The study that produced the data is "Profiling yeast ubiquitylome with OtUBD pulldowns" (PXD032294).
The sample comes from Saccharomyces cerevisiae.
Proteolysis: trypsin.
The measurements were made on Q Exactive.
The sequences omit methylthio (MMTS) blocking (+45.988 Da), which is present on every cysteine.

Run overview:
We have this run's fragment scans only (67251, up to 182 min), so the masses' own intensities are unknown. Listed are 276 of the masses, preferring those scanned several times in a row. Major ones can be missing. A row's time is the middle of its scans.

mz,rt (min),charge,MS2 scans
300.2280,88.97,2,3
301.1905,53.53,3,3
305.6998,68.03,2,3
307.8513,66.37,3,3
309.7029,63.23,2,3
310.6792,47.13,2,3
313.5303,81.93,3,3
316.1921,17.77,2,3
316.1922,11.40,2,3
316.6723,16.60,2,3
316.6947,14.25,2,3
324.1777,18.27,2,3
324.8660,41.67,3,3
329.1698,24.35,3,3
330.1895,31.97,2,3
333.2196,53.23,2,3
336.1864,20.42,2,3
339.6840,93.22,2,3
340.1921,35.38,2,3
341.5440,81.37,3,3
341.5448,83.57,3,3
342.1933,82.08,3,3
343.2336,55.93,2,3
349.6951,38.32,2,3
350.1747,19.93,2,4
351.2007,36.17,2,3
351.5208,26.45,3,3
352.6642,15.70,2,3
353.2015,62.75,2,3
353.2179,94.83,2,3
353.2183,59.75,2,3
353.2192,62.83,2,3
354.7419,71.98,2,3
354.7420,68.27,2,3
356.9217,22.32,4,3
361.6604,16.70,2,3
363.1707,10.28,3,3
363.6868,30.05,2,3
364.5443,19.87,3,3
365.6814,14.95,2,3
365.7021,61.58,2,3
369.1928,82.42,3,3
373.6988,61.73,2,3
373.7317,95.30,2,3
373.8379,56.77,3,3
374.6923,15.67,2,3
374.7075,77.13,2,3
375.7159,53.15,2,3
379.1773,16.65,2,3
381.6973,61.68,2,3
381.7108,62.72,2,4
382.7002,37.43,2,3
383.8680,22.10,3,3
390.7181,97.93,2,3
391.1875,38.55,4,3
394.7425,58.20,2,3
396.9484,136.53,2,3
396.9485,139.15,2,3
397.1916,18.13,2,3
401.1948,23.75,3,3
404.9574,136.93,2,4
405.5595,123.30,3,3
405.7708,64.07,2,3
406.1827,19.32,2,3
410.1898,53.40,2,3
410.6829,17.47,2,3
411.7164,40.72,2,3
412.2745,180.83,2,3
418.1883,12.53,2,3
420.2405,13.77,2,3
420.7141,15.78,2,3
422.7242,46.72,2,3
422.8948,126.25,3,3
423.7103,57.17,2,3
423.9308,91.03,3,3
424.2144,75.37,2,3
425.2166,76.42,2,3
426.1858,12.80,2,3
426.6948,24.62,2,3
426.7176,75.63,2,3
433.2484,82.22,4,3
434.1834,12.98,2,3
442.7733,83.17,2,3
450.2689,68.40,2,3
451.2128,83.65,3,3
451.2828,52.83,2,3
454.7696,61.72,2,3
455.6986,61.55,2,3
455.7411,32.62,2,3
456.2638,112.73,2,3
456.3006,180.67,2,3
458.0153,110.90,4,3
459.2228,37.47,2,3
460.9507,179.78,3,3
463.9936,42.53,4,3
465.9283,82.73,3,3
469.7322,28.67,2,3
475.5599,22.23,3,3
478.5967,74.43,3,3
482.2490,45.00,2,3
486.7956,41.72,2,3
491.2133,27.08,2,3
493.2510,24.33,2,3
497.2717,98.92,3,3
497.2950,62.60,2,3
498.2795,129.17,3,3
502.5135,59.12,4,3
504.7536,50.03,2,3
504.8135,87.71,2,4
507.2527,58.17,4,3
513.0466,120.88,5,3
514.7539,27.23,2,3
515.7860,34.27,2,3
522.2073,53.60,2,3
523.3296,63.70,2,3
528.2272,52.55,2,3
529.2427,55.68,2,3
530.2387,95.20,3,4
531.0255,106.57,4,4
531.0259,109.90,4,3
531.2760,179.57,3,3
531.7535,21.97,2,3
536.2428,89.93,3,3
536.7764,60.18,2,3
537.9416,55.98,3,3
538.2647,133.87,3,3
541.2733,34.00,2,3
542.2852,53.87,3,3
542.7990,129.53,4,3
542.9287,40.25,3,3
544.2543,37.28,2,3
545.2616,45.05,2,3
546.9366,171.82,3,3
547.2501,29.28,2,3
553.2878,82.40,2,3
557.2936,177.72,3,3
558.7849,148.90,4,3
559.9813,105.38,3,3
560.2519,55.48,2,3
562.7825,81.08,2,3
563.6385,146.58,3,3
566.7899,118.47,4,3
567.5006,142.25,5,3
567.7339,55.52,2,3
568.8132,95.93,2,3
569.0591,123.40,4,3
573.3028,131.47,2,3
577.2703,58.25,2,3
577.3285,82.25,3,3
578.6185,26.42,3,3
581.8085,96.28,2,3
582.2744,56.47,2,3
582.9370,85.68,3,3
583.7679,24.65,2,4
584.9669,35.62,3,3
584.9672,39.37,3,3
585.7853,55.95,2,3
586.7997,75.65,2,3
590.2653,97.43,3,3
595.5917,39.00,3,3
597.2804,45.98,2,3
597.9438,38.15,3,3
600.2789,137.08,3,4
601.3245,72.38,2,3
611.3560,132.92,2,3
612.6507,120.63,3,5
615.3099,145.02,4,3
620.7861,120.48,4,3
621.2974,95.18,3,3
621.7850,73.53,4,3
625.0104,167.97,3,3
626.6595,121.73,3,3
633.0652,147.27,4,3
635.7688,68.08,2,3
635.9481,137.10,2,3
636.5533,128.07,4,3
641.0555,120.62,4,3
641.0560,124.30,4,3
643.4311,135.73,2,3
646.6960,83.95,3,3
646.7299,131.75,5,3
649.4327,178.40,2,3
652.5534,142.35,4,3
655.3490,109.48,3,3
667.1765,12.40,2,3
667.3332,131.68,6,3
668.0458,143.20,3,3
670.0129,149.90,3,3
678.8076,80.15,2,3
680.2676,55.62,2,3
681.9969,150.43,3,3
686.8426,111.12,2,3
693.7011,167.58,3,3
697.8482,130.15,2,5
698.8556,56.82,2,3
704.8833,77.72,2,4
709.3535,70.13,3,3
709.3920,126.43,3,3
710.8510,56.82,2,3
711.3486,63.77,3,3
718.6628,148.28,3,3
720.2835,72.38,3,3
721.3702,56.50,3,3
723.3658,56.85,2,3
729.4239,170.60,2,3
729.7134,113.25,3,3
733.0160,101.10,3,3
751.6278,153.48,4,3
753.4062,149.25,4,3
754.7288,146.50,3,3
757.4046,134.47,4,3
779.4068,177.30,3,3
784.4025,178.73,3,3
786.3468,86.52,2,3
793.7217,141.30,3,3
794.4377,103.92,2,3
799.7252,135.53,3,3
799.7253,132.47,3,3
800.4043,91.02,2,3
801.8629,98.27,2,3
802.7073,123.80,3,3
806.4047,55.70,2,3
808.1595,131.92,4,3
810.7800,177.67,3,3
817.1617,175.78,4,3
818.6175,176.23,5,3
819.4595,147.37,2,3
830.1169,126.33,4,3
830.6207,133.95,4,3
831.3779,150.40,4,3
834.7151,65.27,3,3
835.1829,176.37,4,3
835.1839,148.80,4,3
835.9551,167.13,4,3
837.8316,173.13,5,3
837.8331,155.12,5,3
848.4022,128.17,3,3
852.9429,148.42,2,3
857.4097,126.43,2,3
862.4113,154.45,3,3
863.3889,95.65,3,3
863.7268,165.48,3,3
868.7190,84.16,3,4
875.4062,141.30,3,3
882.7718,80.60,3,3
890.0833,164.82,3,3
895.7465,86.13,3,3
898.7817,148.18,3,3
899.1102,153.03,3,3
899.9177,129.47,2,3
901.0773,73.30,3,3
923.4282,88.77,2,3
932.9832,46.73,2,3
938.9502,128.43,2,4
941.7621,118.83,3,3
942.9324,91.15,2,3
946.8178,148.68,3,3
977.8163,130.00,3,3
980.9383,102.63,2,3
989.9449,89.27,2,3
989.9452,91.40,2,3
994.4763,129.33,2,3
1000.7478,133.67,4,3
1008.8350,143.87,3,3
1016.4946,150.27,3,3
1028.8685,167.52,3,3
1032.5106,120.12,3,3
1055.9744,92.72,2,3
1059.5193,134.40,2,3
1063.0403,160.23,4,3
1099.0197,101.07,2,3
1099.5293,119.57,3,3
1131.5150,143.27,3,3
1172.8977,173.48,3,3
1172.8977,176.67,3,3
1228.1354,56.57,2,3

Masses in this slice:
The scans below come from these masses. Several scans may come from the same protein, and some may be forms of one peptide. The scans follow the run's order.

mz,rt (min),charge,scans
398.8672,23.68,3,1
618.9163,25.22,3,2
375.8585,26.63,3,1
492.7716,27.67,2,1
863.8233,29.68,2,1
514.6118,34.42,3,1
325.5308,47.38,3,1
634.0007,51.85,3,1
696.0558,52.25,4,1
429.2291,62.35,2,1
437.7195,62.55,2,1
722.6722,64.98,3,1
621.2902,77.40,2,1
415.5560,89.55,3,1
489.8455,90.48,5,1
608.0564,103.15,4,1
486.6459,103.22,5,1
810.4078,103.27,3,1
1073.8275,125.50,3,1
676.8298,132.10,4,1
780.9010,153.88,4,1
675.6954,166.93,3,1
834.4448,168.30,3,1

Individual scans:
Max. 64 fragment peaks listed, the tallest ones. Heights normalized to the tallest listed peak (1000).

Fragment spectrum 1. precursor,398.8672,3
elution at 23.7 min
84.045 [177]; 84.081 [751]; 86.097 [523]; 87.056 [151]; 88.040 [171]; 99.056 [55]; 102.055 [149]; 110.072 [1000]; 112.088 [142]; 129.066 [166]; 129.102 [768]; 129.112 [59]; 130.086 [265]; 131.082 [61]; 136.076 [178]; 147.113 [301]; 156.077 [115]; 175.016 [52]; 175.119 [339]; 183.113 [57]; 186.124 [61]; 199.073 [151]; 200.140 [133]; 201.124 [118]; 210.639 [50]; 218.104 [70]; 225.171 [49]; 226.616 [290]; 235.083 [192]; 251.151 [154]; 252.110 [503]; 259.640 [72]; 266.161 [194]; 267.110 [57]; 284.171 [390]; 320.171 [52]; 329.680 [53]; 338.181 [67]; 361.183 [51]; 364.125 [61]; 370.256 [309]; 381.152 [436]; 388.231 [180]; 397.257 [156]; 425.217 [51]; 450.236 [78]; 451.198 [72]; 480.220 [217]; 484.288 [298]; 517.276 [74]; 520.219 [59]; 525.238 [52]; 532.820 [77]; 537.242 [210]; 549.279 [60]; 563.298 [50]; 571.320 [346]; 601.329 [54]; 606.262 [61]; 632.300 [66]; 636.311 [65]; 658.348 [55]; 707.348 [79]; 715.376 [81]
Peak identities:
| m/z | ion |
|---|---|
| 147.11 | y1 |
| 284.17 | y2 |
| 397.26 | y3 |
| 484.29 | y4 |
| 571.32 | y5 |
| 658.35 | y6 |
| 329.68 | y6++ |
| 715.38 | y7 |
| 252.11 | b2 |
| 381.15 | b3 |
| 480.22 | b4 |
| 537.24 | b5 |
| 129.10 | y1-H2O |
| 130.09 | y1-NH3 |
| 266.16 | y2-H2O |
| 235.08 | b2-NH3 |
| 364.13 | b3-NH3 |
| 520.22 | b5-NH3 |
| 606.26 | b6-H2O |
| 87.06 | a1 |
| 183.11 | int. SL-H2O |
| 201.12 | int. SL |
| 251.15 | int. LH |
| 267.11 | int. HE |
| 320.17 | int. SLH-H2O |
| 338.18 | int. SLH |
| 425.22 | int. SSLH |
| 84.05 | imm(E-H2O) |
| 84.08 | imm(K-NH3) |
| 86.10 | imm(L/I) |
| 102.06 | imm(E) |
| 110.07 | imm(H) |
Suggested sequence: NHEVGSSSLHK
ID confidence: high, 99%
Protein: Sterol esterase 1 (YEH1, Q07804)

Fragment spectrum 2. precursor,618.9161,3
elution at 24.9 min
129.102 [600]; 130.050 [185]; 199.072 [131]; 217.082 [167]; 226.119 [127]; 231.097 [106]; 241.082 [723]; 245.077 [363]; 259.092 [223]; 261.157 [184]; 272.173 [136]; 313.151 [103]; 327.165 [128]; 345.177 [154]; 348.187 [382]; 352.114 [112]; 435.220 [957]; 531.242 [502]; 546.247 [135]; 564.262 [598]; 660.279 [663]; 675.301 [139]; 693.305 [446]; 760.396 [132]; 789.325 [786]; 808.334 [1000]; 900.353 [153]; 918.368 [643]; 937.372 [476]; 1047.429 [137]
Peak identities:
| m/z | ion |
|---|---|
| 261.16 | y2 |
| 348.19 | y3 |
| 435.22 | y4 |
| 564.26 | y5 |
| 693.31 | y6 |
| 808.33 | y7 |
| 937.37 | y8 |
| 345.18 | b3 |
| 531.24 | b5 |
| 660.28 | b6 |
| 789.33 | b7 |
| 918.37 | b8 |
| 129.10 | y1-H2O |
| 546.25 | y5-H2O |
| 675.30 | y6-H2O |
| 327.17 | b3-H2O |
| 900.35 | b8-H2O |
| 199.07 | int. SE-H2O |
| 217.08 | int. SE |
| 231.10 | int. EE-CO |
| 241.08 | int. EE-H2O |
| 245.08 | int. ED |
| 259.09 | int. EE |
Suggested sequence: KSEDAEEEEDEESSNK
ID confidence: high, 99%
Protein: Nuclear localization sequence-binding protein (NSR1, P27476)

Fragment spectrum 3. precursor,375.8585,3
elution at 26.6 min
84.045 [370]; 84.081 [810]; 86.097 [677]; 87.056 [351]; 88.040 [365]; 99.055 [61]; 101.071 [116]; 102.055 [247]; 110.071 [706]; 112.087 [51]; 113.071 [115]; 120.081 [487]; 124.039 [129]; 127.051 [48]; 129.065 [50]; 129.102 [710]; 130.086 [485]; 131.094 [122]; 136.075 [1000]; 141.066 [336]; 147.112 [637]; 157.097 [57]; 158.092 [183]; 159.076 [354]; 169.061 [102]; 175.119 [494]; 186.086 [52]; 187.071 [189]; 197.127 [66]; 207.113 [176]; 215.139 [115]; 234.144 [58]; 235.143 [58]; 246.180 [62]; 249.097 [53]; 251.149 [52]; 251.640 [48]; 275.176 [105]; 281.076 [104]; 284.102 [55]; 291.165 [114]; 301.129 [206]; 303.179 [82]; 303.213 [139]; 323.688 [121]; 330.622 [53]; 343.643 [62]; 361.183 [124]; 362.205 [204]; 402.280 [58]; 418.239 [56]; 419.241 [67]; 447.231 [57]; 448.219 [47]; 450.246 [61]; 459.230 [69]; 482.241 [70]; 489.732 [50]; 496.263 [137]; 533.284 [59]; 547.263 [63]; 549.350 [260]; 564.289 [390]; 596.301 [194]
Peak identities:
| m/z | ion |
|---|---|
| 147.11 | y1 |
| 234.14 | y2 |
| 291.17 | y3 |
| 362.21 | y4 |
| 596.30 | y6 |
| 459.23 | b4 |
| 129.10 | y1-H2O |
| 130.09 | y1-NH3 |
| 84.08 | imm(K-NH3) |
| 87.06 | imm(N) |
| 112.09 | imm(R-NH3) |
| 120.08 | imm(F) |
Suggested sequence: SRNTASFAGSK
ID confidence: high, 99%
Protein: Nuclear localization sequence-binding protein (NSR1, P27476)

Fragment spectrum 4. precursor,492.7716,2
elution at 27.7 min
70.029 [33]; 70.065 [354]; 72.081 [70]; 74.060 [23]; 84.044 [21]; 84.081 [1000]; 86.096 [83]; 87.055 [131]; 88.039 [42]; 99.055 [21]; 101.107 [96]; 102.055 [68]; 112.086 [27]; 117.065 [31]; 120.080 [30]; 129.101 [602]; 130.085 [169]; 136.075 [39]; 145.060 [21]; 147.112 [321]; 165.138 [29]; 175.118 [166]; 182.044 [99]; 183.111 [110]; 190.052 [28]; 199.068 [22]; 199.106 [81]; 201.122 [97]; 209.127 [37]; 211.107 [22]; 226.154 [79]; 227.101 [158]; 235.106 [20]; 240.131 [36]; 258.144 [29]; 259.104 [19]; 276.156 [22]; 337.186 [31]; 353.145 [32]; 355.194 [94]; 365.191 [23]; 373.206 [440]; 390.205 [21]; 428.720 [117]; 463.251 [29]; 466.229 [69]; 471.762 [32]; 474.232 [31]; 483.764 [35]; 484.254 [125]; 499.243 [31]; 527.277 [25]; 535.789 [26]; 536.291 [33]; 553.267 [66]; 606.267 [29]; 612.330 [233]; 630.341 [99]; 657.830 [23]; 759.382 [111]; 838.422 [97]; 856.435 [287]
Peak identities:
| m/z | ion |
|---|---|
| 147.11 | y1 |
| 276.16 | y2 |
| 373.21 | y3 |
| 630.34 | y6 |
| 759.38 | y7 |
| 856.44 | y8 |
| 428.72 | y8++ |
| 226.15 | b2 |
| 355.19 | b3 |
| 499.24 | b5 |
| 612.33 | b6 |
| 838.42 | b8 |
| 129.10 | y1-H2O |
| 130.09 | y1-NH3 |
| 258.14 | y2-H2O |
| 209.13 | b2-NH3 |
| 337.19 | b3-H2O |
| 101.11 | a1 |
| 483.76 | p-H2O++ |
| 484.25 | p-NH3++ |
| 117.07 | int. GS-CO |
| 145.06 | int. GS |
| 183.11 | int. SI-H2O |
| 199.11 | int. PE-CO |
| 201.12 | int. SI |
| 227.10 | int. PE |
| 70.07 | imm(P) |
| 84.04 | imm(E-H2O) |
| 84.08 | imm(K-NH3) |
| 86.10 | imm(L/I) |
| 102.06 | imm(E) |
Suggested sequence: KPEGSIPEK
ID confidence: high, 99%
Protein: Ubiquitin carboxyl-terminal hydrolase 1 (UBP1, P25037)

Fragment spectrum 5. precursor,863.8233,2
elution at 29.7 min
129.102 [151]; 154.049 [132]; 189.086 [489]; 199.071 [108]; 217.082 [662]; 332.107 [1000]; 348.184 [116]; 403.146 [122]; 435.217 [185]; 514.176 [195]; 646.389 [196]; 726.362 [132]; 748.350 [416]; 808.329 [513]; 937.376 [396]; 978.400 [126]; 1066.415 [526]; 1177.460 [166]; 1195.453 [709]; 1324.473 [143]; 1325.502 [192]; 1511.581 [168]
Against scan 2, this peptide measures about 128.09 Da lighter. Recurring here: that scan's y3, y4, y7 and y8. Shifted by that mass: scan 2's b3 to 217.08 (b2 here), b5 to 403.15 (b4 here).
Peak identities:
| m/z | ion |
|---|---|
| 348.18 | y3 |
| 435.22 | y4 |
| 808.33 | y7 |
| 937.38 | y8 |
| 1066.42 | y9 |
| 1195.45 | y10 |
| 217.08 | b2 |
| 332.11 | b3 |
| 403.15 | b4 |
| 129.10 | y1-H2O |
| 1177.46 | y10-H2O |
| 199.07 | b2-H2O |
| 514.18 | b5-H2O |
| 189.09 | a2 |
Suggested sequence: SEDAEEEEDEESSNK
ID confidence: high, 99%
Protein: Nuclear localization sequence-binding protein (NSR1, P27476)

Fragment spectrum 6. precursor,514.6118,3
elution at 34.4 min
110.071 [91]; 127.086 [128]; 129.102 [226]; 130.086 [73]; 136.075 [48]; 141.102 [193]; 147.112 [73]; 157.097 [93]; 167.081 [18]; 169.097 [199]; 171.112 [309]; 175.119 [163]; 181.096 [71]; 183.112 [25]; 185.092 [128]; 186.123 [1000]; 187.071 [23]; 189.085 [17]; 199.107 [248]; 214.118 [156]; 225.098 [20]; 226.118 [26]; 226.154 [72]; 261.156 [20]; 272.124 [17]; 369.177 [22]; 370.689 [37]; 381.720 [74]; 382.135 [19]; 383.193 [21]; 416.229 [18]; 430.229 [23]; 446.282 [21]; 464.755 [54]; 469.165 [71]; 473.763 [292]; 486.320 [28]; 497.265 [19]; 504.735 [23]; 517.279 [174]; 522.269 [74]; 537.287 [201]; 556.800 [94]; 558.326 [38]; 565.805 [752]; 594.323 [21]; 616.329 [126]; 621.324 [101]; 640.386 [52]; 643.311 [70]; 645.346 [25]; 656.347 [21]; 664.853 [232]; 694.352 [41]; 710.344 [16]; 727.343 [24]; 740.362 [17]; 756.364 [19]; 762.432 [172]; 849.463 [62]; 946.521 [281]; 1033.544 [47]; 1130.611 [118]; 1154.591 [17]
Peak identities:
| m/z | ion |
|---|---|
| 175.12 | y1 |
| 537.29 | y4 |
| 762.43 | y6 |
| 381.72 | y6++ |
| 849.46 | y7 |
| 946.52 | y8 |
| 473.76 | y8++ |
| 1033.54 | y9 |
| 517.28 | y9++ |
| 1130.61 | y10 |
| 565.81 | y10++ |
| 616.33 | y11++ |
| 664.85 | y12++ |
| 214.12 | b2 |
| 416.23 | y7-H2O++ |
| 464.76 | y8-H2O++ |
| 556.80 | y10-H2O++ |
| 656.35 | y12-NH3++ |
| 186.12 | a2 |
| 157.10 | int. PS-CO |
| 167.08 | int. PS-H2O |
| 171.11 | int. PT-CO |
| 181.10 | int. PT-H2O |
| 185.09 | int. PS |
| 199.11 | int. PT |
| 226.12 | int. PQ |
| 226.15 | int. PK |
| 272.12 | int. SPS |
| 369.18 | int. PSPS |
| 383.19 | int. PTPS |
| 594.32 | int. PSPSPK |
| 110.07 | imm(H) |
Suggested sequence: NVPTPSPSPKPQHR
ID confidence: high, 99%
Protein: Fatty acid elongase 2 (ELO2, P25358)

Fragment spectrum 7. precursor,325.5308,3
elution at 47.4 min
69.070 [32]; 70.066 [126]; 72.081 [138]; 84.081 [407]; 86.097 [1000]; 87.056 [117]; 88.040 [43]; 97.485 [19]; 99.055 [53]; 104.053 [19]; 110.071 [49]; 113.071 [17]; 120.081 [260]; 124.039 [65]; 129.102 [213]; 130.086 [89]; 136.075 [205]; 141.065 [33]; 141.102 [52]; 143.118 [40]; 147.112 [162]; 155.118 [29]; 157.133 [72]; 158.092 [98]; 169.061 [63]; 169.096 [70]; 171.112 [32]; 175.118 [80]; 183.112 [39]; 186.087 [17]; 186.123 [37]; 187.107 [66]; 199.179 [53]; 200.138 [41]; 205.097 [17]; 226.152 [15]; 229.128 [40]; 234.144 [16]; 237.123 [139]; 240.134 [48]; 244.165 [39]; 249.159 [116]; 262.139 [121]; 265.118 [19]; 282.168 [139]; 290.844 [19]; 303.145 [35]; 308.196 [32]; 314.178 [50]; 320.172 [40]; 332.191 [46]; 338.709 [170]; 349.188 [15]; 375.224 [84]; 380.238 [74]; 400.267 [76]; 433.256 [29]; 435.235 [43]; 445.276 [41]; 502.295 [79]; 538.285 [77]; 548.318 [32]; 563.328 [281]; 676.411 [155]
Peak identities:
| m/z | ion |
|---|---|
| 147.11 | y1 |
| 244.17 | y2 |
| 400.27 | y3 |
| 563.33 | y4 |
| 282.17 | y4++ |
| 676.41 | y5 |
| 338.71 | y5++ |
| 186.09 | b2 |
| 129.10 | y1-H2O |
| 130.09 | y1-NH3 |
| 226.15 | y2-H2O |
| 169.06 | b2-NH3 |
| 87.06 | a1 |
| 158.09 | a2 |
| 320.17 | int. YR |
| 433.26 | int. LYR |
| 70.07 | imm(P) |
| 84.08 | imm(K-NH3) |
| 86.10 | imm(L/I) |
| 136.08 | imm(Y) |
Suggested sequence: NAILYRPK
ID confidence: high, 99%
Protein: Serine hydroxymethyltransferase, cytosolic (SHM2, P37291)

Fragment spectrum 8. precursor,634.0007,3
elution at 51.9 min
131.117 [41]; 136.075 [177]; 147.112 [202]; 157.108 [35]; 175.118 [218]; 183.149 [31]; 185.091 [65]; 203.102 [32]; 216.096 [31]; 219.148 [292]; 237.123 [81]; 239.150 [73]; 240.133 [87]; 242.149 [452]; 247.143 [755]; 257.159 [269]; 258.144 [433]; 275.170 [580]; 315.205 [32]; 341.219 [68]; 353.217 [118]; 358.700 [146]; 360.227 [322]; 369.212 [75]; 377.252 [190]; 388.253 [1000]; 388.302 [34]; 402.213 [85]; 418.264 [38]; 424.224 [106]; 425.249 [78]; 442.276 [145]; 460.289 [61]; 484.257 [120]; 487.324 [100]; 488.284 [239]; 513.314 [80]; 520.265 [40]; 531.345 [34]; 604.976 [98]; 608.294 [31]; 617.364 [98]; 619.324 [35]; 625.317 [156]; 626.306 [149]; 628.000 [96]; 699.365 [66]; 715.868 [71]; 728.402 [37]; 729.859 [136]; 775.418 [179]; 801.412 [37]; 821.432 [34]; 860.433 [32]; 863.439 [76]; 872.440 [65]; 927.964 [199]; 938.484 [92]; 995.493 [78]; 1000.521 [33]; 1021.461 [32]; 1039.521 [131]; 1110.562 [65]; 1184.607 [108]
Peak identities:
| m/z | ion |
|---|---|
| 175.12 | y1 |
| 442.28 | y4 |
| 513.31 | y5 |
| 257.16 | y5++ |
| 728.40 | y7 |
| 1000.52 | y11 |
| 1184.61 | y13 |
| 801.41 | y17++ |
| 358.70 | b7++ |
| 729.86 | b16++ |
| 863.44 | b19++ |
| 157.11 | y1-H2O |
| 425.25 | y4-NH3 |
| 699.37 | b7-NH3 |
| 628.00 | p-H2O+++ |
Suggested sequence: GGR(me2)GGFRPSGSGANTAPLGR
ID confidence: very low, 30%
Could also be: GGRGGFR(me2)PSGSGANTAPLGR - very low, 5%
Positional isomers that this scan does not fully resolve.
Protein: Nuclear localization sequence-binding protein (NSR1, P27476), if the peptide is right

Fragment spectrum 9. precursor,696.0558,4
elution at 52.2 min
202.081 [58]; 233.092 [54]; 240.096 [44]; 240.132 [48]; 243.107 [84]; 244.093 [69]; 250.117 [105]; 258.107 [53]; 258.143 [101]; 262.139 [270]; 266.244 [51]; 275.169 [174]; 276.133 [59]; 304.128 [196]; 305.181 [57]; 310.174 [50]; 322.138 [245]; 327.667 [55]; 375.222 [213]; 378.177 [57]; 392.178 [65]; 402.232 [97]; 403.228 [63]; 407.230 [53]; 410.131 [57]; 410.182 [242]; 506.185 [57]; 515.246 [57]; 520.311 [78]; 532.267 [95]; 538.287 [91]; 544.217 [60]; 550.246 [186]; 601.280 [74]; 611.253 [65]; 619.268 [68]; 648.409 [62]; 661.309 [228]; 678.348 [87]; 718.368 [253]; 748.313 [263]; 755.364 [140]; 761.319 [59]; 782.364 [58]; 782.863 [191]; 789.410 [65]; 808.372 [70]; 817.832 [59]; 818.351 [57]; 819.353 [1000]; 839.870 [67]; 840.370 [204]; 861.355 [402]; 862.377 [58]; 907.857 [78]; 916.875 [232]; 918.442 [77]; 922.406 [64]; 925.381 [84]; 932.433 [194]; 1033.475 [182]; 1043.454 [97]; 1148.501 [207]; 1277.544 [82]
Peak identities:
| m/z | ion |
|---|---|
| 275.17 | y2 |
| 532.27 | y4 |
| 661.31 | y5 |
| 789.41 | y6 |
| 918.44 | y7 |
| 1033.48 | y8 |
| 1148.50 | y9 |
| 1277.54 | y10 |
| 817.83 | y13++ |
| 861.36 | y14++ |
| 925.38 | y15++ |
| 276.13 | b2 |
| 506.19 | b4 |
| 619.27 | b5 |
| 748.31 | b6 |
| 819.35 | b7 |
| 410.18 | b7++ |
| 932.43 | b8 |
| 258.14 | y2-NH3 |
| 515.25 | y4-NH3 |
| 916.88 | y15-NH3++ |
| 1043.45 | b9-NH3 |
| 202.08 | int. SN |
| 240.10 | int. EQ-H2O |
| 244.09 | int. NE |
| 258.11 | int. EQ |
Suggested sequence: M(ox)KDDLEAIQSNNEEDDEKEQEQK
ID confidence: high, 99%
Protein: Ubiquitin carboxyl-terminal hydrolase 1 (UBP1, P25037)

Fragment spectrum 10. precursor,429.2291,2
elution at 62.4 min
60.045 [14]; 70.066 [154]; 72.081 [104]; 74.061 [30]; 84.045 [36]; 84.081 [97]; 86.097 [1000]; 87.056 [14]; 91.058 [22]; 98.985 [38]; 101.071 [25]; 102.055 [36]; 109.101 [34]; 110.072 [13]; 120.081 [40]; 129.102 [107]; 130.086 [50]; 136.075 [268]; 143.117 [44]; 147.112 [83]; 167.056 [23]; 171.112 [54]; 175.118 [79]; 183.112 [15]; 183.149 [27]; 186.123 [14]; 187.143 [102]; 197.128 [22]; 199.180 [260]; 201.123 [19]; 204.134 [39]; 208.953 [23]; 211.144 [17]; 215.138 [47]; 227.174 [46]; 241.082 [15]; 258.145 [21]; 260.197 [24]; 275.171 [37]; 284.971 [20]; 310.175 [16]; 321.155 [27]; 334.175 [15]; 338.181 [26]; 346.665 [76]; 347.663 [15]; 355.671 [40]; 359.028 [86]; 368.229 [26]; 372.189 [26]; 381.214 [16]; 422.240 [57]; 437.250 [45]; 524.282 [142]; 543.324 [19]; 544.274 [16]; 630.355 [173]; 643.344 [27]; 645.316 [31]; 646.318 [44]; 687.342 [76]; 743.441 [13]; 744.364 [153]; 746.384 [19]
Peak identities:
| m/z | ion |
|---|---|
| 175.12 | y1 |
| 338.18 | y2 |
| 437.25 | y3 |
| 524.28 | y4 |
| 687.34 | y5 |
| 744.36 | y6 |
| 171.11 | b2 |
| 334.18 | b3 |
| 321.16 | y2-NH3 |
| 143.12 | a2 |
| 60.05 | imm(S) |
| 72.08 | imm(V) |
| 86.10 | imm(L/I) |
| 136.08 | imm(Y) |
Suggested sequence: LGYSVYR
ID confidence: high, 99%
Protein: N-terminal acetyltransferase B complex catalytic subunit NAT3 (NAT3, Q06504)

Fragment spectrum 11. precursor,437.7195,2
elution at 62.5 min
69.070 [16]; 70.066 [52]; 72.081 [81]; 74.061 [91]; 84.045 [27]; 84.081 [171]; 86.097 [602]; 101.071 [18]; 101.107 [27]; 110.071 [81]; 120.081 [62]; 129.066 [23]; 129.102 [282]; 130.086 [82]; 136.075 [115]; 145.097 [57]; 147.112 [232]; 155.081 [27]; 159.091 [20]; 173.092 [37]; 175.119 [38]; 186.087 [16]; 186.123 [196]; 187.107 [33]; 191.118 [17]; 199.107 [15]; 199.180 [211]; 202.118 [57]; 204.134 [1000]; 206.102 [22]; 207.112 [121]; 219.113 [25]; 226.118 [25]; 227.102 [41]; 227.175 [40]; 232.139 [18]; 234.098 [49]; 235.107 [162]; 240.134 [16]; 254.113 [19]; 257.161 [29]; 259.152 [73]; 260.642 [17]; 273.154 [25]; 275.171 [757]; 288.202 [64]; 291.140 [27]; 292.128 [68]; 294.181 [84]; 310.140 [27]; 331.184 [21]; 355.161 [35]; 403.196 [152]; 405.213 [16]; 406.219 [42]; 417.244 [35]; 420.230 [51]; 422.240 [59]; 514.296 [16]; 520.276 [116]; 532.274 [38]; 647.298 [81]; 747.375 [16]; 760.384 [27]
Peak identities:
| m/z | ion |
|---|---|
| 147.11 | y1 |
| 294.18 | y2 |
| 520.28 | y4 |
| 260.64 | y4++ |
| 254.11 | b3 |
| 355.16 | b4 |
| 129.10 | y1-H2O |
| 130.09 | y1-NH3 |
| 405.21 | y3-H2O |
| 84.05 | a1 |
| 155.08 | a2 |
| 226.12 | a3 |
| 70.07 | imm(P) |
| 74.06 | imm(T) |
| 84.08 | imm(K-NH3) |
| 101.07 | imm(Q) |
| 101.11 | imm(K) |
| 120.08 | imm(F) |
Suggested sequence: (pyro)-QAATPEFK
ID confidence: fairly high, 90%
Protein: Serine hydroxymethyltransferase, cytosolic (SHM2, P37291)

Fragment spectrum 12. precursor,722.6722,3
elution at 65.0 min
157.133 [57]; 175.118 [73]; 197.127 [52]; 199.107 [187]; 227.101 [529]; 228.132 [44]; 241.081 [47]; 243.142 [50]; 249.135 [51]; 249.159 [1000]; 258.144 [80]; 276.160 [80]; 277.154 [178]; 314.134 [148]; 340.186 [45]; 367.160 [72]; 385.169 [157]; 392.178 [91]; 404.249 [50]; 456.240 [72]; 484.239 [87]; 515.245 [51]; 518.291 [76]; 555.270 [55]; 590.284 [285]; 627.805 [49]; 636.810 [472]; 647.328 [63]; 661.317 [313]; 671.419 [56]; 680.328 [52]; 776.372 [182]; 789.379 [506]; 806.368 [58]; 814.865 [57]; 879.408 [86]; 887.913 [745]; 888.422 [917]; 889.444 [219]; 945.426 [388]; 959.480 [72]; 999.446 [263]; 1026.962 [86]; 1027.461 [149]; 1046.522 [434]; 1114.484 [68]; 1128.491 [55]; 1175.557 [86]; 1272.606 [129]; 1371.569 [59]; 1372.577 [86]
Peak identities:
| m/z | ion |
|---|---|
| 404.25 | y3 |
| 518.29 | y4 |
| 647.33 | y5 |
| 776.37 | y6 |
| 887.91 | y14++ |
| 945.43 | y15++ |
| 1026.96 | y16++ |
| 277.15 | b2 |
| 392.18 | b3 |
| 258.14 | y2-H2O |
| 879.41 | y14-NH3++ |
| 249.16 | a2 |
| 340.19 | int. PEL |
| 888.42 | y14++ 13C |
| 1027.46 | y16++ 13C |
Suggested sequence: IYDPELMRQEDEENKEK
ID confidence: high, 99%
Protein: Leu/Val/Ile amino-acid permease (BAP2, P38084)

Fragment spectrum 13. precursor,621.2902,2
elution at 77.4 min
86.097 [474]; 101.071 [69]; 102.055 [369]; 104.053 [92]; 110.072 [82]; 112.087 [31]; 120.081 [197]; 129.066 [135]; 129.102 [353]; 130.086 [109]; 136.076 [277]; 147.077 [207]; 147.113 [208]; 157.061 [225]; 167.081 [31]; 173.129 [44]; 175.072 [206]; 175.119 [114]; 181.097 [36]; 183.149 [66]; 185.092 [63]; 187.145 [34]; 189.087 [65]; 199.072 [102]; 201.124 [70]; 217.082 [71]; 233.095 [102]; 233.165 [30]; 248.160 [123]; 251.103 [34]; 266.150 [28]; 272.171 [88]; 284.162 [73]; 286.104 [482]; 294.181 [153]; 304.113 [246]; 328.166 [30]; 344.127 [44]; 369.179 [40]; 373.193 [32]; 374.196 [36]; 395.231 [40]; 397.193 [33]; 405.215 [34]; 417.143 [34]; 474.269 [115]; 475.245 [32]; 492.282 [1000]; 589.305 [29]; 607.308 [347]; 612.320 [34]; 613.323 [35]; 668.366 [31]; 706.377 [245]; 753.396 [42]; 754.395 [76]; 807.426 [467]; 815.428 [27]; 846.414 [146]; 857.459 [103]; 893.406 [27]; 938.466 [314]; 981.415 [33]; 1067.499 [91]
Peak identities:
| m/z | ion |
|---|---|
| 147.11 | y1 |
| 294.18 | y2 |
| 395.23 | y3 |
| 492.28 | y4 |
| 607.31 | y5 |
| 706.38 | y6 |
| 807.43 | y7 |
| 938.47 | y8 |
| 1067.50 | y9 |
| 175.07 | b2 |
| 304.11 | b3 |
| 129.10 | y1-H2O |
| 130.09 | y1-NH3 |
| 474.27 | y4-H2O |
| 157.06 | b2-H2O |
| 286.10 | b3-H2O |
| 417.14 | b4-H2O |
| 147.08 | a2 |
| 173.13 | int. TV-CO |
| 189.09 | int. SE-CO |
| 199.07 | int. SE-H2O |
| 201.12 | int. TV |
| 217.08 | int. SE |
| 233.10 | int. MT |
| 102.06 | imm(E) |
| 104.05 | imm(M) |
| 120.08 | imm(F) |
Suggested sequence: SSEMTVDPTFK
ID confidence: high, 99%
Protein: N-terminal acetyltransferase B complex catalytic subunit NAT3 (NAT3, Q06504)

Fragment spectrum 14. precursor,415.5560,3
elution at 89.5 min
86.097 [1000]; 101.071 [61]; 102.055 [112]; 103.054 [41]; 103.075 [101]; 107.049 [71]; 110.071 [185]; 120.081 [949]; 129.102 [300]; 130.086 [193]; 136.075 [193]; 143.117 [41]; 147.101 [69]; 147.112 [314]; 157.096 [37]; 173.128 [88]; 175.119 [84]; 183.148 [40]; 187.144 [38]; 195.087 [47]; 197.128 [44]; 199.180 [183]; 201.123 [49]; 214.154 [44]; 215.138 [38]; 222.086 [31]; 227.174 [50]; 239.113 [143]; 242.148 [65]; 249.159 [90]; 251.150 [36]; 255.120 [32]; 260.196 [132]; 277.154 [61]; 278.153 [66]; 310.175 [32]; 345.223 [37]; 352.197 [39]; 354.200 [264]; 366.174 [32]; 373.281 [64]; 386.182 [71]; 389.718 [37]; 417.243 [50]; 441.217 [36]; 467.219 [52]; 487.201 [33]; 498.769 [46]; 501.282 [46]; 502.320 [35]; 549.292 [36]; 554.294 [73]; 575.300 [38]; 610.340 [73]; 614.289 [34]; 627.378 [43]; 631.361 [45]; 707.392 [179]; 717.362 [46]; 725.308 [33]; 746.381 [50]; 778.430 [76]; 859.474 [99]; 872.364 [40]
Peak identities:
| m/z | ion |
|---|---|
| 147.11 | y1 |
| 260.20 | y2 |
| 373.28 | y3 |
| 187.14 | y3++ |
| 502.32 | y4 |
| 631.36 | y5 |
| 746.38 | y6 |
| 859.47 | y7 |
| 498.77 | y8++ |
| 549.29 | y9++ |
| 386.18 | b3 |
| 614.29 | b5 |
| 872.36 | b7 |
| 129.10 | y1-H2O |
| 130.09 | y1-NH3 |
| 199.18 | int. IL-CO |
| 227.17 | int. IL |
| 239.11 | int. TH |
| 251.15 | int. HL |
| 352.20 | int. THL |
| 366.17 | int. HLD |
| 467.22 | int. THLD |
| 487.20 | int. LDEE |
| 86.10 | imm(L/I) |
| 102.06 | imm(E) |
| 110.07 | imm(H) |
| 120.08 | imm(F) |
Suggested sequence: FTHLDEEILK
ID confidence: high, 99%
Protein: Ubiquitin carboxyl-terminal hydrolase 1 (UBP1, P25037)

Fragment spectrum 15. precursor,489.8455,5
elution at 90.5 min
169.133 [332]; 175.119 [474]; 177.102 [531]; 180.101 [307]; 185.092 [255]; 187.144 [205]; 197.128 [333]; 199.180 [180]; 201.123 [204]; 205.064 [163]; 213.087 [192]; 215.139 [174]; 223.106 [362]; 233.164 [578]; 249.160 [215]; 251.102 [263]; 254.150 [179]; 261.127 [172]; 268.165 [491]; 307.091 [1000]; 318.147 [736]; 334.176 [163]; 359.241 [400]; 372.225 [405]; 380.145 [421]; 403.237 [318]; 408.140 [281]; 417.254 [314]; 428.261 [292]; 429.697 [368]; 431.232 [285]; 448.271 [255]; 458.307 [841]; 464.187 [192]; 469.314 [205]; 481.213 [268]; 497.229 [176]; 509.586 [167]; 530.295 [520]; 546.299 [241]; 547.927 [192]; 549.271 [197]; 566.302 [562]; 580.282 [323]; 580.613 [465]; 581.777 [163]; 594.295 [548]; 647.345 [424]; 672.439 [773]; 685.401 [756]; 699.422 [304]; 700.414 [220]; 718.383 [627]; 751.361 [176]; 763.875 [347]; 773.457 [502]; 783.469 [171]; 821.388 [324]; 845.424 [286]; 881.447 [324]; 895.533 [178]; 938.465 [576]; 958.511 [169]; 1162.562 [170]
Peak identities:
| m/z | ion |
|---|---|
| 417.25 | y3 |
| 546.30 | y4 |
| 647.35 | y5 |
| 718.38 | y6 |
| 881.45 | y7 |
| 938.47 | y8 |
| 1162.56 | y10 |
| 581.78 | y10++ |
| 763.88 | y14++ |
| 509.59 | y14+++ |
| 821.39 | y15++ |
| 547.93 | y15+++ |
| 580.28 | y16+++ |
| 261.13 | b2 |
| 318.15 | b3 |
| 431.23 | b4 |
| 594.30 | b5 |
| 197.13 | b2-CH4SO |
| 254.15 | b3-CH4SO |
| 530.30 | b5-CH4SO |
| 403.24 | a4 |
| 566.30 | a5 |
| 334.18 | int. GLY |
| 464.19 | int. PDGGH |
| 481.21 | int. M(ox)GLY |
| 580.61 | y16+++ 13C |
Suggested sequence: LM(ox)GLYLPDGGHLSHGYATENRK
ID confidence: high, 99%
Protein: Serine hydroxymethyltransferase, cytosolic (SHM2, P37291)

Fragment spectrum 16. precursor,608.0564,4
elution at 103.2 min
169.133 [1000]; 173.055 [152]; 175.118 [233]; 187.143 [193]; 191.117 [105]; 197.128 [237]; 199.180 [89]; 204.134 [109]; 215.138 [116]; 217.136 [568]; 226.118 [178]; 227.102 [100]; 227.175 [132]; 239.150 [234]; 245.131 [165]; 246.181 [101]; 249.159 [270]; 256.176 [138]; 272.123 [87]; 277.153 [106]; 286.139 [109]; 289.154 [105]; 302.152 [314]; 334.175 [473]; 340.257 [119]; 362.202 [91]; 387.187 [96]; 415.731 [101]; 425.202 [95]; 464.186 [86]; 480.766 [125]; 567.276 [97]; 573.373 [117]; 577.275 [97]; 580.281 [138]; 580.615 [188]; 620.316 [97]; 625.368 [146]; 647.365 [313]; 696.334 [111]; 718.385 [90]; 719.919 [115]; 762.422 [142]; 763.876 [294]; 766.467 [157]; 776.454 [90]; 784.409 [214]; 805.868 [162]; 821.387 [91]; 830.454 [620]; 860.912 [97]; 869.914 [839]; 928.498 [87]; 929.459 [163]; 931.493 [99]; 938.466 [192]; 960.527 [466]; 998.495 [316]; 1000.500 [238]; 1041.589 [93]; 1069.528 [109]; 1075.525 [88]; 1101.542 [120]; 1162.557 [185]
Compared with scan 15, this peptide measures about 15.99 Da lighter. The peaks in common include scan 15's y6, y8, y10, y14++, y15++ and y16+++. Moved by the same mass: that scan's b2 to 245.13, b3 to 302.15.
Peak identities:
| m/z | ion |
|---|---|
| 718.39 | y6 |
| 938.47 | y8 |
| 1075.53 | y9 |
| 1162.56 | y10 |
| 763.88 | y14++ |
| 821.39 | y15++ |
| 869.91 | y16++ |
| 580.28 | y16+++ |
| 245.13 | b2 |
| 302.15 | b3 |
| 860.91 | y16-H2O++ |
| 217.14 | a2 |
| 334.18 | int. GLY |
| 464.19 | int. PDGGH |
| 577.28 | int. PDGGHL |
| 580.62 | y16+++ 13C |
Suggested sequence: LMGLYLPDGGHLSHGYATENRK
ID confidence: fairly high, 90%
Protein: Serine hydroxymethyltransferase, cytosolic (SHM2, P37291)

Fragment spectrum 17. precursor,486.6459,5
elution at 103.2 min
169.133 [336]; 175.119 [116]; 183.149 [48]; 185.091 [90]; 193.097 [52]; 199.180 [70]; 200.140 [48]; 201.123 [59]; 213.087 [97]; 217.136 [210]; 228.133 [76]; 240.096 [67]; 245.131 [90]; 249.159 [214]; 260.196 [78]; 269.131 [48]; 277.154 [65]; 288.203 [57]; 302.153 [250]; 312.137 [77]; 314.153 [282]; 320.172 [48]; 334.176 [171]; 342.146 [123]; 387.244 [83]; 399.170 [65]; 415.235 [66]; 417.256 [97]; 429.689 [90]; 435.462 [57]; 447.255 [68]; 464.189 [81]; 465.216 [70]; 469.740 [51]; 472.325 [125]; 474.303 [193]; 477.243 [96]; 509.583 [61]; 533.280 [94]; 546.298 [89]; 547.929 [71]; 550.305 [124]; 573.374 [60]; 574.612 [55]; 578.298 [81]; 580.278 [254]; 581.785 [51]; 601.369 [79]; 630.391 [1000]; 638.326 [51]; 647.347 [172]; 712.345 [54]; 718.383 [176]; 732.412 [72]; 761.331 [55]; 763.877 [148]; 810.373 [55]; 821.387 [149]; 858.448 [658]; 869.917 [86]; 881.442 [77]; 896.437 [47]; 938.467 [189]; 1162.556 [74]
The same neutral mass as scan 16, in a different charge state and at about the same time. The peaks in common include that scan's b3, y6, y8, y10, y14++, y15++, y16++ and y16+++.
Peak identities:
| m/z | ion |
|---|---|
| 417.26 | y3 |
| 546.30 | y4 |
| 647.35 | y5 |
| 718.38 | y6 |
| 881.44 | y7 |
| 938.47 | y8 |
| 469.74 | y8++ |
| 1162.56 | y10 |
| 581.79 | y10++ |
| 638.33 | y11++ |
| 763.88 | y14++ |
| 509.58 | y14+++ |
| 821.39 | y15++ |
| 547.93 | y15+++ |
| 869.92 | y16++ |
| 580.28 | y16+++ |
| 245.13 | b2 |
| 302.15 | b3 |
| 415.24 | b4 |
| 578.30 | b5 |
| 217.14 | a2 |
| 387.24 | a4 |
| 550.31 | a5 |
| 334.18 | int. GLY |
| 464.19 | int. PDGGH |
| 465.22 | int. MGLY |
Suggested sequence: LMGLYLPDGGHLSHGYATENRK
ID confidence: high, 99%
Protein: Serine hydroxymethyltransferase, cytosolic (SHM2, P37291)

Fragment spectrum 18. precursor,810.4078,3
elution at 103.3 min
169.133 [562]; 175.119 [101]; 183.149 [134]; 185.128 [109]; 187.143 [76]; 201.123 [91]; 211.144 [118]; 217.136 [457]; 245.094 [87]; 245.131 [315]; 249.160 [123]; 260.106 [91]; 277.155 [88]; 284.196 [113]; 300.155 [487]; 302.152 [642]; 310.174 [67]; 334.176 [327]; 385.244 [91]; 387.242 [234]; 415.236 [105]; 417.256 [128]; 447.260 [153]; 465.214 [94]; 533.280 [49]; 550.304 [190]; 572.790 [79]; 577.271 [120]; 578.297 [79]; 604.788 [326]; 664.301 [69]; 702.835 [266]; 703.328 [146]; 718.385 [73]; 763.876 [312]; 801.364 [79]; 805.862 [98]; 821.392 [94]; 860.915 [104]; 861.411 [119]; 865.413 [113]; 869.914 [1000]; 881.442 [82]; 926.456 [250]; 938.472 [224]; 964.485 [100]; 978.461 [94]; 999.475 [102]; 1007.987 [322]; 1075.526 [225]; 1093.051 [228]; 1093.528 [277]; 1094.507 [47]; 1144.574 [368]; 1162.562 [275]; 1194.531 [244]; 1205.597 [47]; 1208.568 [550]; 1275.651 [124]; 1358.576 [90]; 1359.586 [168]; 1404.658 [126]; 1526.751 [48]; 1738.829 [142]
The same neutral mass as scan 16, in a different charge state and at about the same time. The peaks in common include scan 16's b3, y6, y8, y9, y10, y14++, y15++ and y16++.
Peak identities:
| m/z | ion |
|---|---|
| 417.26 | y3 |
| 718.39 | y6 |
| 881.44 | y7 |
| 938.47 | y8 |
| 1075.53 | y9 |
| 1162.56 | y10 |
| 1275.65 | y11 |
| 1526.75 | y14 |
| 763.88 | y14++ |
| 821.39 | y15++ |
| 1738.83 | y16 |
| 869.91 | y16++ |
| 926.46 | y17++ |
| 1007.99 | y18++ |
| 1093.05 | y20++ |
| 245.13 | b2 |
| 302.15 | b3 |
| 415.24 | b4 |
| 578.30 | b5 |
| 860.92 | y16-H2O++ |
| 861.41 | y16-NH3++ |
| 999.48 | y18-NH3++ |
| 217.14 | a2 |
| 387.24 | a4 |
| 550.30 | a5 |
| 183.15 | int. LP-CO |
| 201.12 | int. LS |
| 211.14 | int. LP |
| 249.16 | int. LY-CO |
| 277.16 | int. LY |
| 334.18 | int. GLY |
| 447.26 | int. GLYL |
| 465.21 | int. MGLY |
| 577.27 | int. PDGGHL |
Suggested sequence: LMGLYLPDGGHLSHGYATENRK
ID confidence: high, 99%
Protein: Serine hydroxymethyltransferase, cytosolic (SHM2, P37291)

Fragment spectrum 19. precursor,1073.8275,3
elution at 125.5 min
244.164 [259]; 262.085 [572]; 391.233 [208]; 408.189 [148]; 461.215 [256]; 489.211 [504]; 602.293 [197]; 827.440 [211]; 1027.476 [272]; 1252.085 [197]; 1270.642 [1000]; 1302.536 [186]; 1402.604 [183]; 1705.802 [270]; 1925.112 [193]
Peak identities:
| m/z | ion |
|---|---|
| 244.16 | y2 |
| 391.23 | y3 |
| 827.44 | y7 |
| 1270.64 | y12 |
| 1705.80 | y17 |
| 1252.09 | y25++ |
| 262.09 | b2 |
| 489.21 | b5 |
| 602.29 | b6 |
| 1302.54 | b13 |
| 461.22 | a5 |
Suggested sequence: NM(ox)GGLLDSPDGNDVLSSSSSPTSSAGELHFPK
ID confidence: fairly high, 90%
Protein: AP-2 complex subunit mu (APM4, Q99186)

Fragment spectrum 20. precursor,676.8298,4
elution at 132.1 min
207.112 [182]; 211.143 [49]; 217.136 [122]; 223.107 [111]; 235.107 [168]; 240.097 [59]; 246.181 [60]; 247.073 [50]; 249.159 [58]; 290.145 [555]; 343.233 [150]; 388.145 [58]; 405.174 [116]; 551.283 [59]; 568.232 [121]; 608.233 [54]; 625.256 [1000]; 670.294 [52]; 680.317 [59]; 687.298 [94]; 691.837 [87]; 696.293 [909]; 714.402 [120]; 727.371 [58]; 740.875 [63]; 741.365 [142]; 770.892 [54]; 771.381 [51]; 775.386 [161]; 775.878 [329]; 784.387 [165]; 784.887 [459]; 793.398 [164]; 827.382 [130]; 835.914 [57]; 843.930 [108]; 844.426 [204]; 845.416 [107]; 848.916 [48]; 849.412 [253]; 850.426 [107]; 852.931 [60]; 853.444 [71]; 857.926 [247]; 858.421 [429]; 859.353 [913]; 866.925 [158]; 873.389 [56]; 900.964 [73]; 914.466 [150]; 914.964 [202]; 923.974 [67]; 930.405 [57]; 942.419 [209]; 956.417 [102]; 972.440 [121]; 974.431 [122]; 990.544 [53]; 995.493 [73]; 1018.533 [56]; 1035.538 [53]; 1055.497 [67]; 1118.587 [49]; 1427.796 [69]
Peak identities:
| m/z | ion |
|---|---|
| 290.15 | y2 |
| 405.17 | y3 |
| 568.23 | y4 |
| 625.26 | y5 |
| 696.29 | y6 |
| 859.35 | y7 |
| 972.44 | y8 |
| 995.49 | y18++ |
| 793.40 | b15++ |
| 866.93 | b16++ |
| 388.15 | y3-NH3 |
| 608.23 | y5-NH3 |
| 1055.50 | y19-NH3++ |
| 691.84 | b13-NH3++ |
| 740.88 | b14-H2O++ |
| 741.37 | b14-NH3++ |
| 784.39 | b15-H2O++ |
| 784.89 | b15-NH3++ |
| 857.93 | b16-H2O++ |
| 858.42 | b16-NH3++ |
| 914.47 | b17-H2O++ |
| 914.96 | b17-NH3++ |
| 207.11 | int. SF-CO |
| 235.11 | int. SF |
Suggested sequence: QGYTQHGGLRPFGVSFIYAGYDDR
ID confidence: fairly high, 90%
Protein: Proteasome subunit alpha type-3 (PRE9, P23638)

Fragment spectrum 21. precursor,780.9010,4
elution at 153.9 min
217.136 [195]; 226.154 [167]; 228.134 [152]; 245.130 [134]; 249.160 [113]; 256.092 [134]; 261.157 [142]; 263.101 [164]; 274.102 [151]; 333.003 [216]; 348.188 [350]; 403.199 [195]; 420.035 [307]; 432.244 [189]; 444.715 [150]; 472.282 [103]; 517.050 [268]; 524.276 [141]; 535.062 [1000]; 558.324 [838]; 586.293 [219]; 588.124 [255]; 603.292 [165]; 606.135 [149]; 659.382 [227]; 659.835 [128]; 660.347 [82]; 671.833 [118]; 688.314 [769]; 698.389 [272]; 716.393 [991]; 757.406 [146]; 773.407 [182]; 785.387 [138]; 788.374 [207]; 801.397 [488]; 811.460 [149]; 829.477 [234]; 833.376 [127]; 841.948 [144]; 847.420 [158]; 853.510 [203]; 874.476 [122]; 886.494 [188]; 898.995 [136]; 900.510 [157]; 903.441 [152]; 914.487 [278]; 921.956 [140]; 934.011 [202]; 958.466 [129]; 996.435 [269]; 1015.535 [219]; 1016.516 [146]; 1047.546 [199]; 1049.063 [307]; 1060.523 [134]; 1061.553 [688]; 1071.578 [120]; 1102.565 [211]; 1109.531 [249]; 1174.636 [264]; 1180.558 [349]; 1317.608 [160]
Peak identities:
| m/z | ion |
|---|---|
| 261.16 | y2 |
| 348.19 | y3 |
| 558.32 | y5 |
| 659.38 | y6 |
| 716.39 | y7 |
| 829.48 | y8 |
| 900.51 | y9 |
| 1015.54 | y10 |
| 698.39 | y7-H2O |
| 811.46 | y8-H2O |
| 659.84 | b12-H2O++ |
| 921.96 | b17-NH3++ |
Suggested sequence: QKHSIDLIASENFTSTSVFDALGTPLSNK
ID confidence: fairly high, 90%
Protein: Serine hydroxymethyltransferase, cytosolic (SHM2, P37291)

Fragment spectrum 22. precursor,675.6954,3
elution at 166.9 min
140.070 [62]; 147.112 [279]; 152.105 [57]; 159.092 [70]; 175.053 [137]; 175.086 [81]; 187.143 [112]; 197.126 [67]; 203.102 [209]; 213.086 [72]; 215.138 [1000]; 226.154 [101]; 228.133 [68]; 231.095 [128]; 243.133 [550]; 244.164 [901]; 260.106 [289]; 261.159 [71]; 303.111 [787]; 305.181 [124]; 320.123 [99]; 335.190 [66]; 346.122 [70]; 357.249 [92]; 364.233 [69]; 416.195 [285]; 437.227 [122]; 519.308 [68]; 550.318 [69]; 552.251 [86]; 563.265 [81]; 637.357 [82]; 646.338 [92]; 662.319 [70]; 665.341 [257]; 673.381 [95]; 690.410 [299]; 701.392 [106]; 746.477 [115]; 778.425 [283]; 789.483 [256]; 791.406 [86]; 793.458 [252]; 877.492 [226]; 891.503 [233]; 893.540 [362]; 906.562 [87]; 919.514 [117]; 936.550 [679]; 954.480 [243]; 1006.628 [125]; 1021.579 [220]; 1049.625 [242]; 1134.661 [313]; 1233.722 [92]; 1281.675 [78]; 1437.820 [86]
Peak identities:
| m/z | ion |
|---|---|
| 147.11 | y1 |
| 244.16 | y2 |
| 357.25 | y3 |
| 1021.58 | y8 |
| 1134.66 | y9 |
| 1233.72 | y10 |
| 1437.82 | y12 |
| 243.13 | b2 |
| 226.15 | y2-H2O |
| 215.14 | a2 |
| 320.12 | int. DGF |
| 346.12 | int. TED |
| 364.23 | int. HLI |
| 437.23 | int. LWH |
| 552.25 | int. DLWH |
| 159.09 | imm(W) |
Suggested sequence: LETEDGFVIDLWHLIPK
ID confidence: high, 99%
Protein: Sterol esterase 1 (YEH1, Q07804)

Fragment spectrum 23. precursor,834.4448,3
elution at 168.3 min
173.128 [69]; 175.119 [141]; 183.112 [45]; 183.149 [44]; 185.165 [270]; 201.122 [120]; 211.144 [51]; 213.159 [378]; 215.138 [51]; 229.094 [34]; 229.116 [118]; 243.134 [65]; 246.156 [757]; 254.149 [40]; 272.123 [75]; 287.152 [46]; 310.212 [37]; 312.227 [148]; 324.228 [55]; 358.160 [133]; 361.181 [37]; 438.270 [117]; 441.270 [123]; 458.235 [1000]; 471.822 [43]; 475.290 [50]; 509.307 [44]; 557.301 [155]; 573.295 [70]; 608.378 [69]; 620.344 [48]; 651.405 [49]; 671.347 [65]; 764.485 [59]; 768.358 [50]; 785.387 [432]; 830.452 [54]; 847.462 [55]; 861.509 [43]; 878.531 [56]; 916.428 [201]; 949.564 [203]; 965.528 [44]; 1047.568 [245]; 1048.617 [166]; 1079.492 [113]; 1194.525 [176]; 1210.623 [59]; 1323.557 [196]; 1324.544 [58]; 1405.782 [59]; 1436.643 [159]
Peak identities: none
Suggested sequence: no confident match

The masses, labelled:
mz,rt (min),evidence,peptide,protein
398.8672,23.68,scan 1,NHEVGSSSLHK,YEH1
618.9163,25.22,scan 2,KSEDAEEEEDEESSNK,NSR1
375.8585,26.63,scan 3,SRNTASFAGSK,NSR1
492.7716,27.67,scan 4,KPEGSIPEK,UBP1
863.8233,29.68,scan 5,SEDAEEEEDEESSNK,NSR1
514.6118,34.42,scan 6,NVPTPSPSPKPQHR,ELO2
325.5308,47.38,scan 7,NAILYRPK,SHM2
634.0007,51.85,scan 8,GGR(me2)GGFRPSGSGANTAPLGR (only a guess),"NSR1, if the peptide is right"
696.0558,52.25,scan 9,M(ox)KDDLEAIQSNNEEDDEKEQEQK,UBP1
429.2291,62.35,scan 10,LGYSVYR,NAT3
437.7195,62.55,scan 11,(pyro)-QAATPEFK,SHM2
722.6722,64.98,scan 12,IYDPELMRQEDEENKEK,BAP2
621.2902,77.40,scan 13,SSEMTVDPTFK,NAT3
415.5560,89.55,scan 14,FTHLDEEILK,UBP1
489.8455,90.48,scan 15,LM(ox)GLYLPDGGHLSHGYATENRK,SHM2
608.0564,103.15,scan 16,LMGLYLPDGGHLSHGYATENRK,SHM2
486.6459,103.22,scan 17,LMGLYLPDGGHLSHGYATENRK,SHM2
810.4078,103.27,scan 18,LMGLYLPDGGHLSHGYATENRK,SHM2
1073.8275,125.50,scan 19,NM(ox)GGLLDSPDGNDVLSSSSSPTSSAGELHFPK,APM4
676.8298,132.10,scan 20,QGYTQHGGLRPFGVSFIYAGYDDR,PRE9
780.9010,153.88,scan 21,QKHSIDLIASENFTSTSVFDALGTPLSNK,SHM2
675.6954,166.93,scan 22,LETEDGFVIDLWHLIPK,YEH1
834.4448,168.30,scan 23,no label,-

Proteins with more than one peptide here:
- Scans 1 and 22: 2 peptides of Sterol esterase 1 (YEH1, Q07804). These scans cover residues 99-109 and 194-210 of its 573 residues.
- Scans 2, 3 and 5: 3 peptides of Nuclear localization sequence-binding protein (NSR1, P27476). These scans cover residues 142-157 and 400-410 of its 414 residues. Scan 8 may belong here too.
- Scans 4, 9 and 14: 3 peptides of Ubiquitin carboxyl-terminal hydrolase 1 (UBP1, P25037). These scans cover residues 86-95, 409-417 and 746-768 of its 809 residues.
- Scans 7, 11, 15, 16, 17, 18 and 21: 4 peptides of Serine hydroxymethyltransferase, cytosolic (SHM2, P37291). These scans cover residues 35-63, 129-150, 180-187 and 309-316 of its 469 residues.
- Scans 10 and 13: 2 peptides of N-terminal acetyltransferase B complex catalytic subunit NAT3 (NAT3, Q06504). These scans cover residues 46-56 and 132-138 of its 195 residues.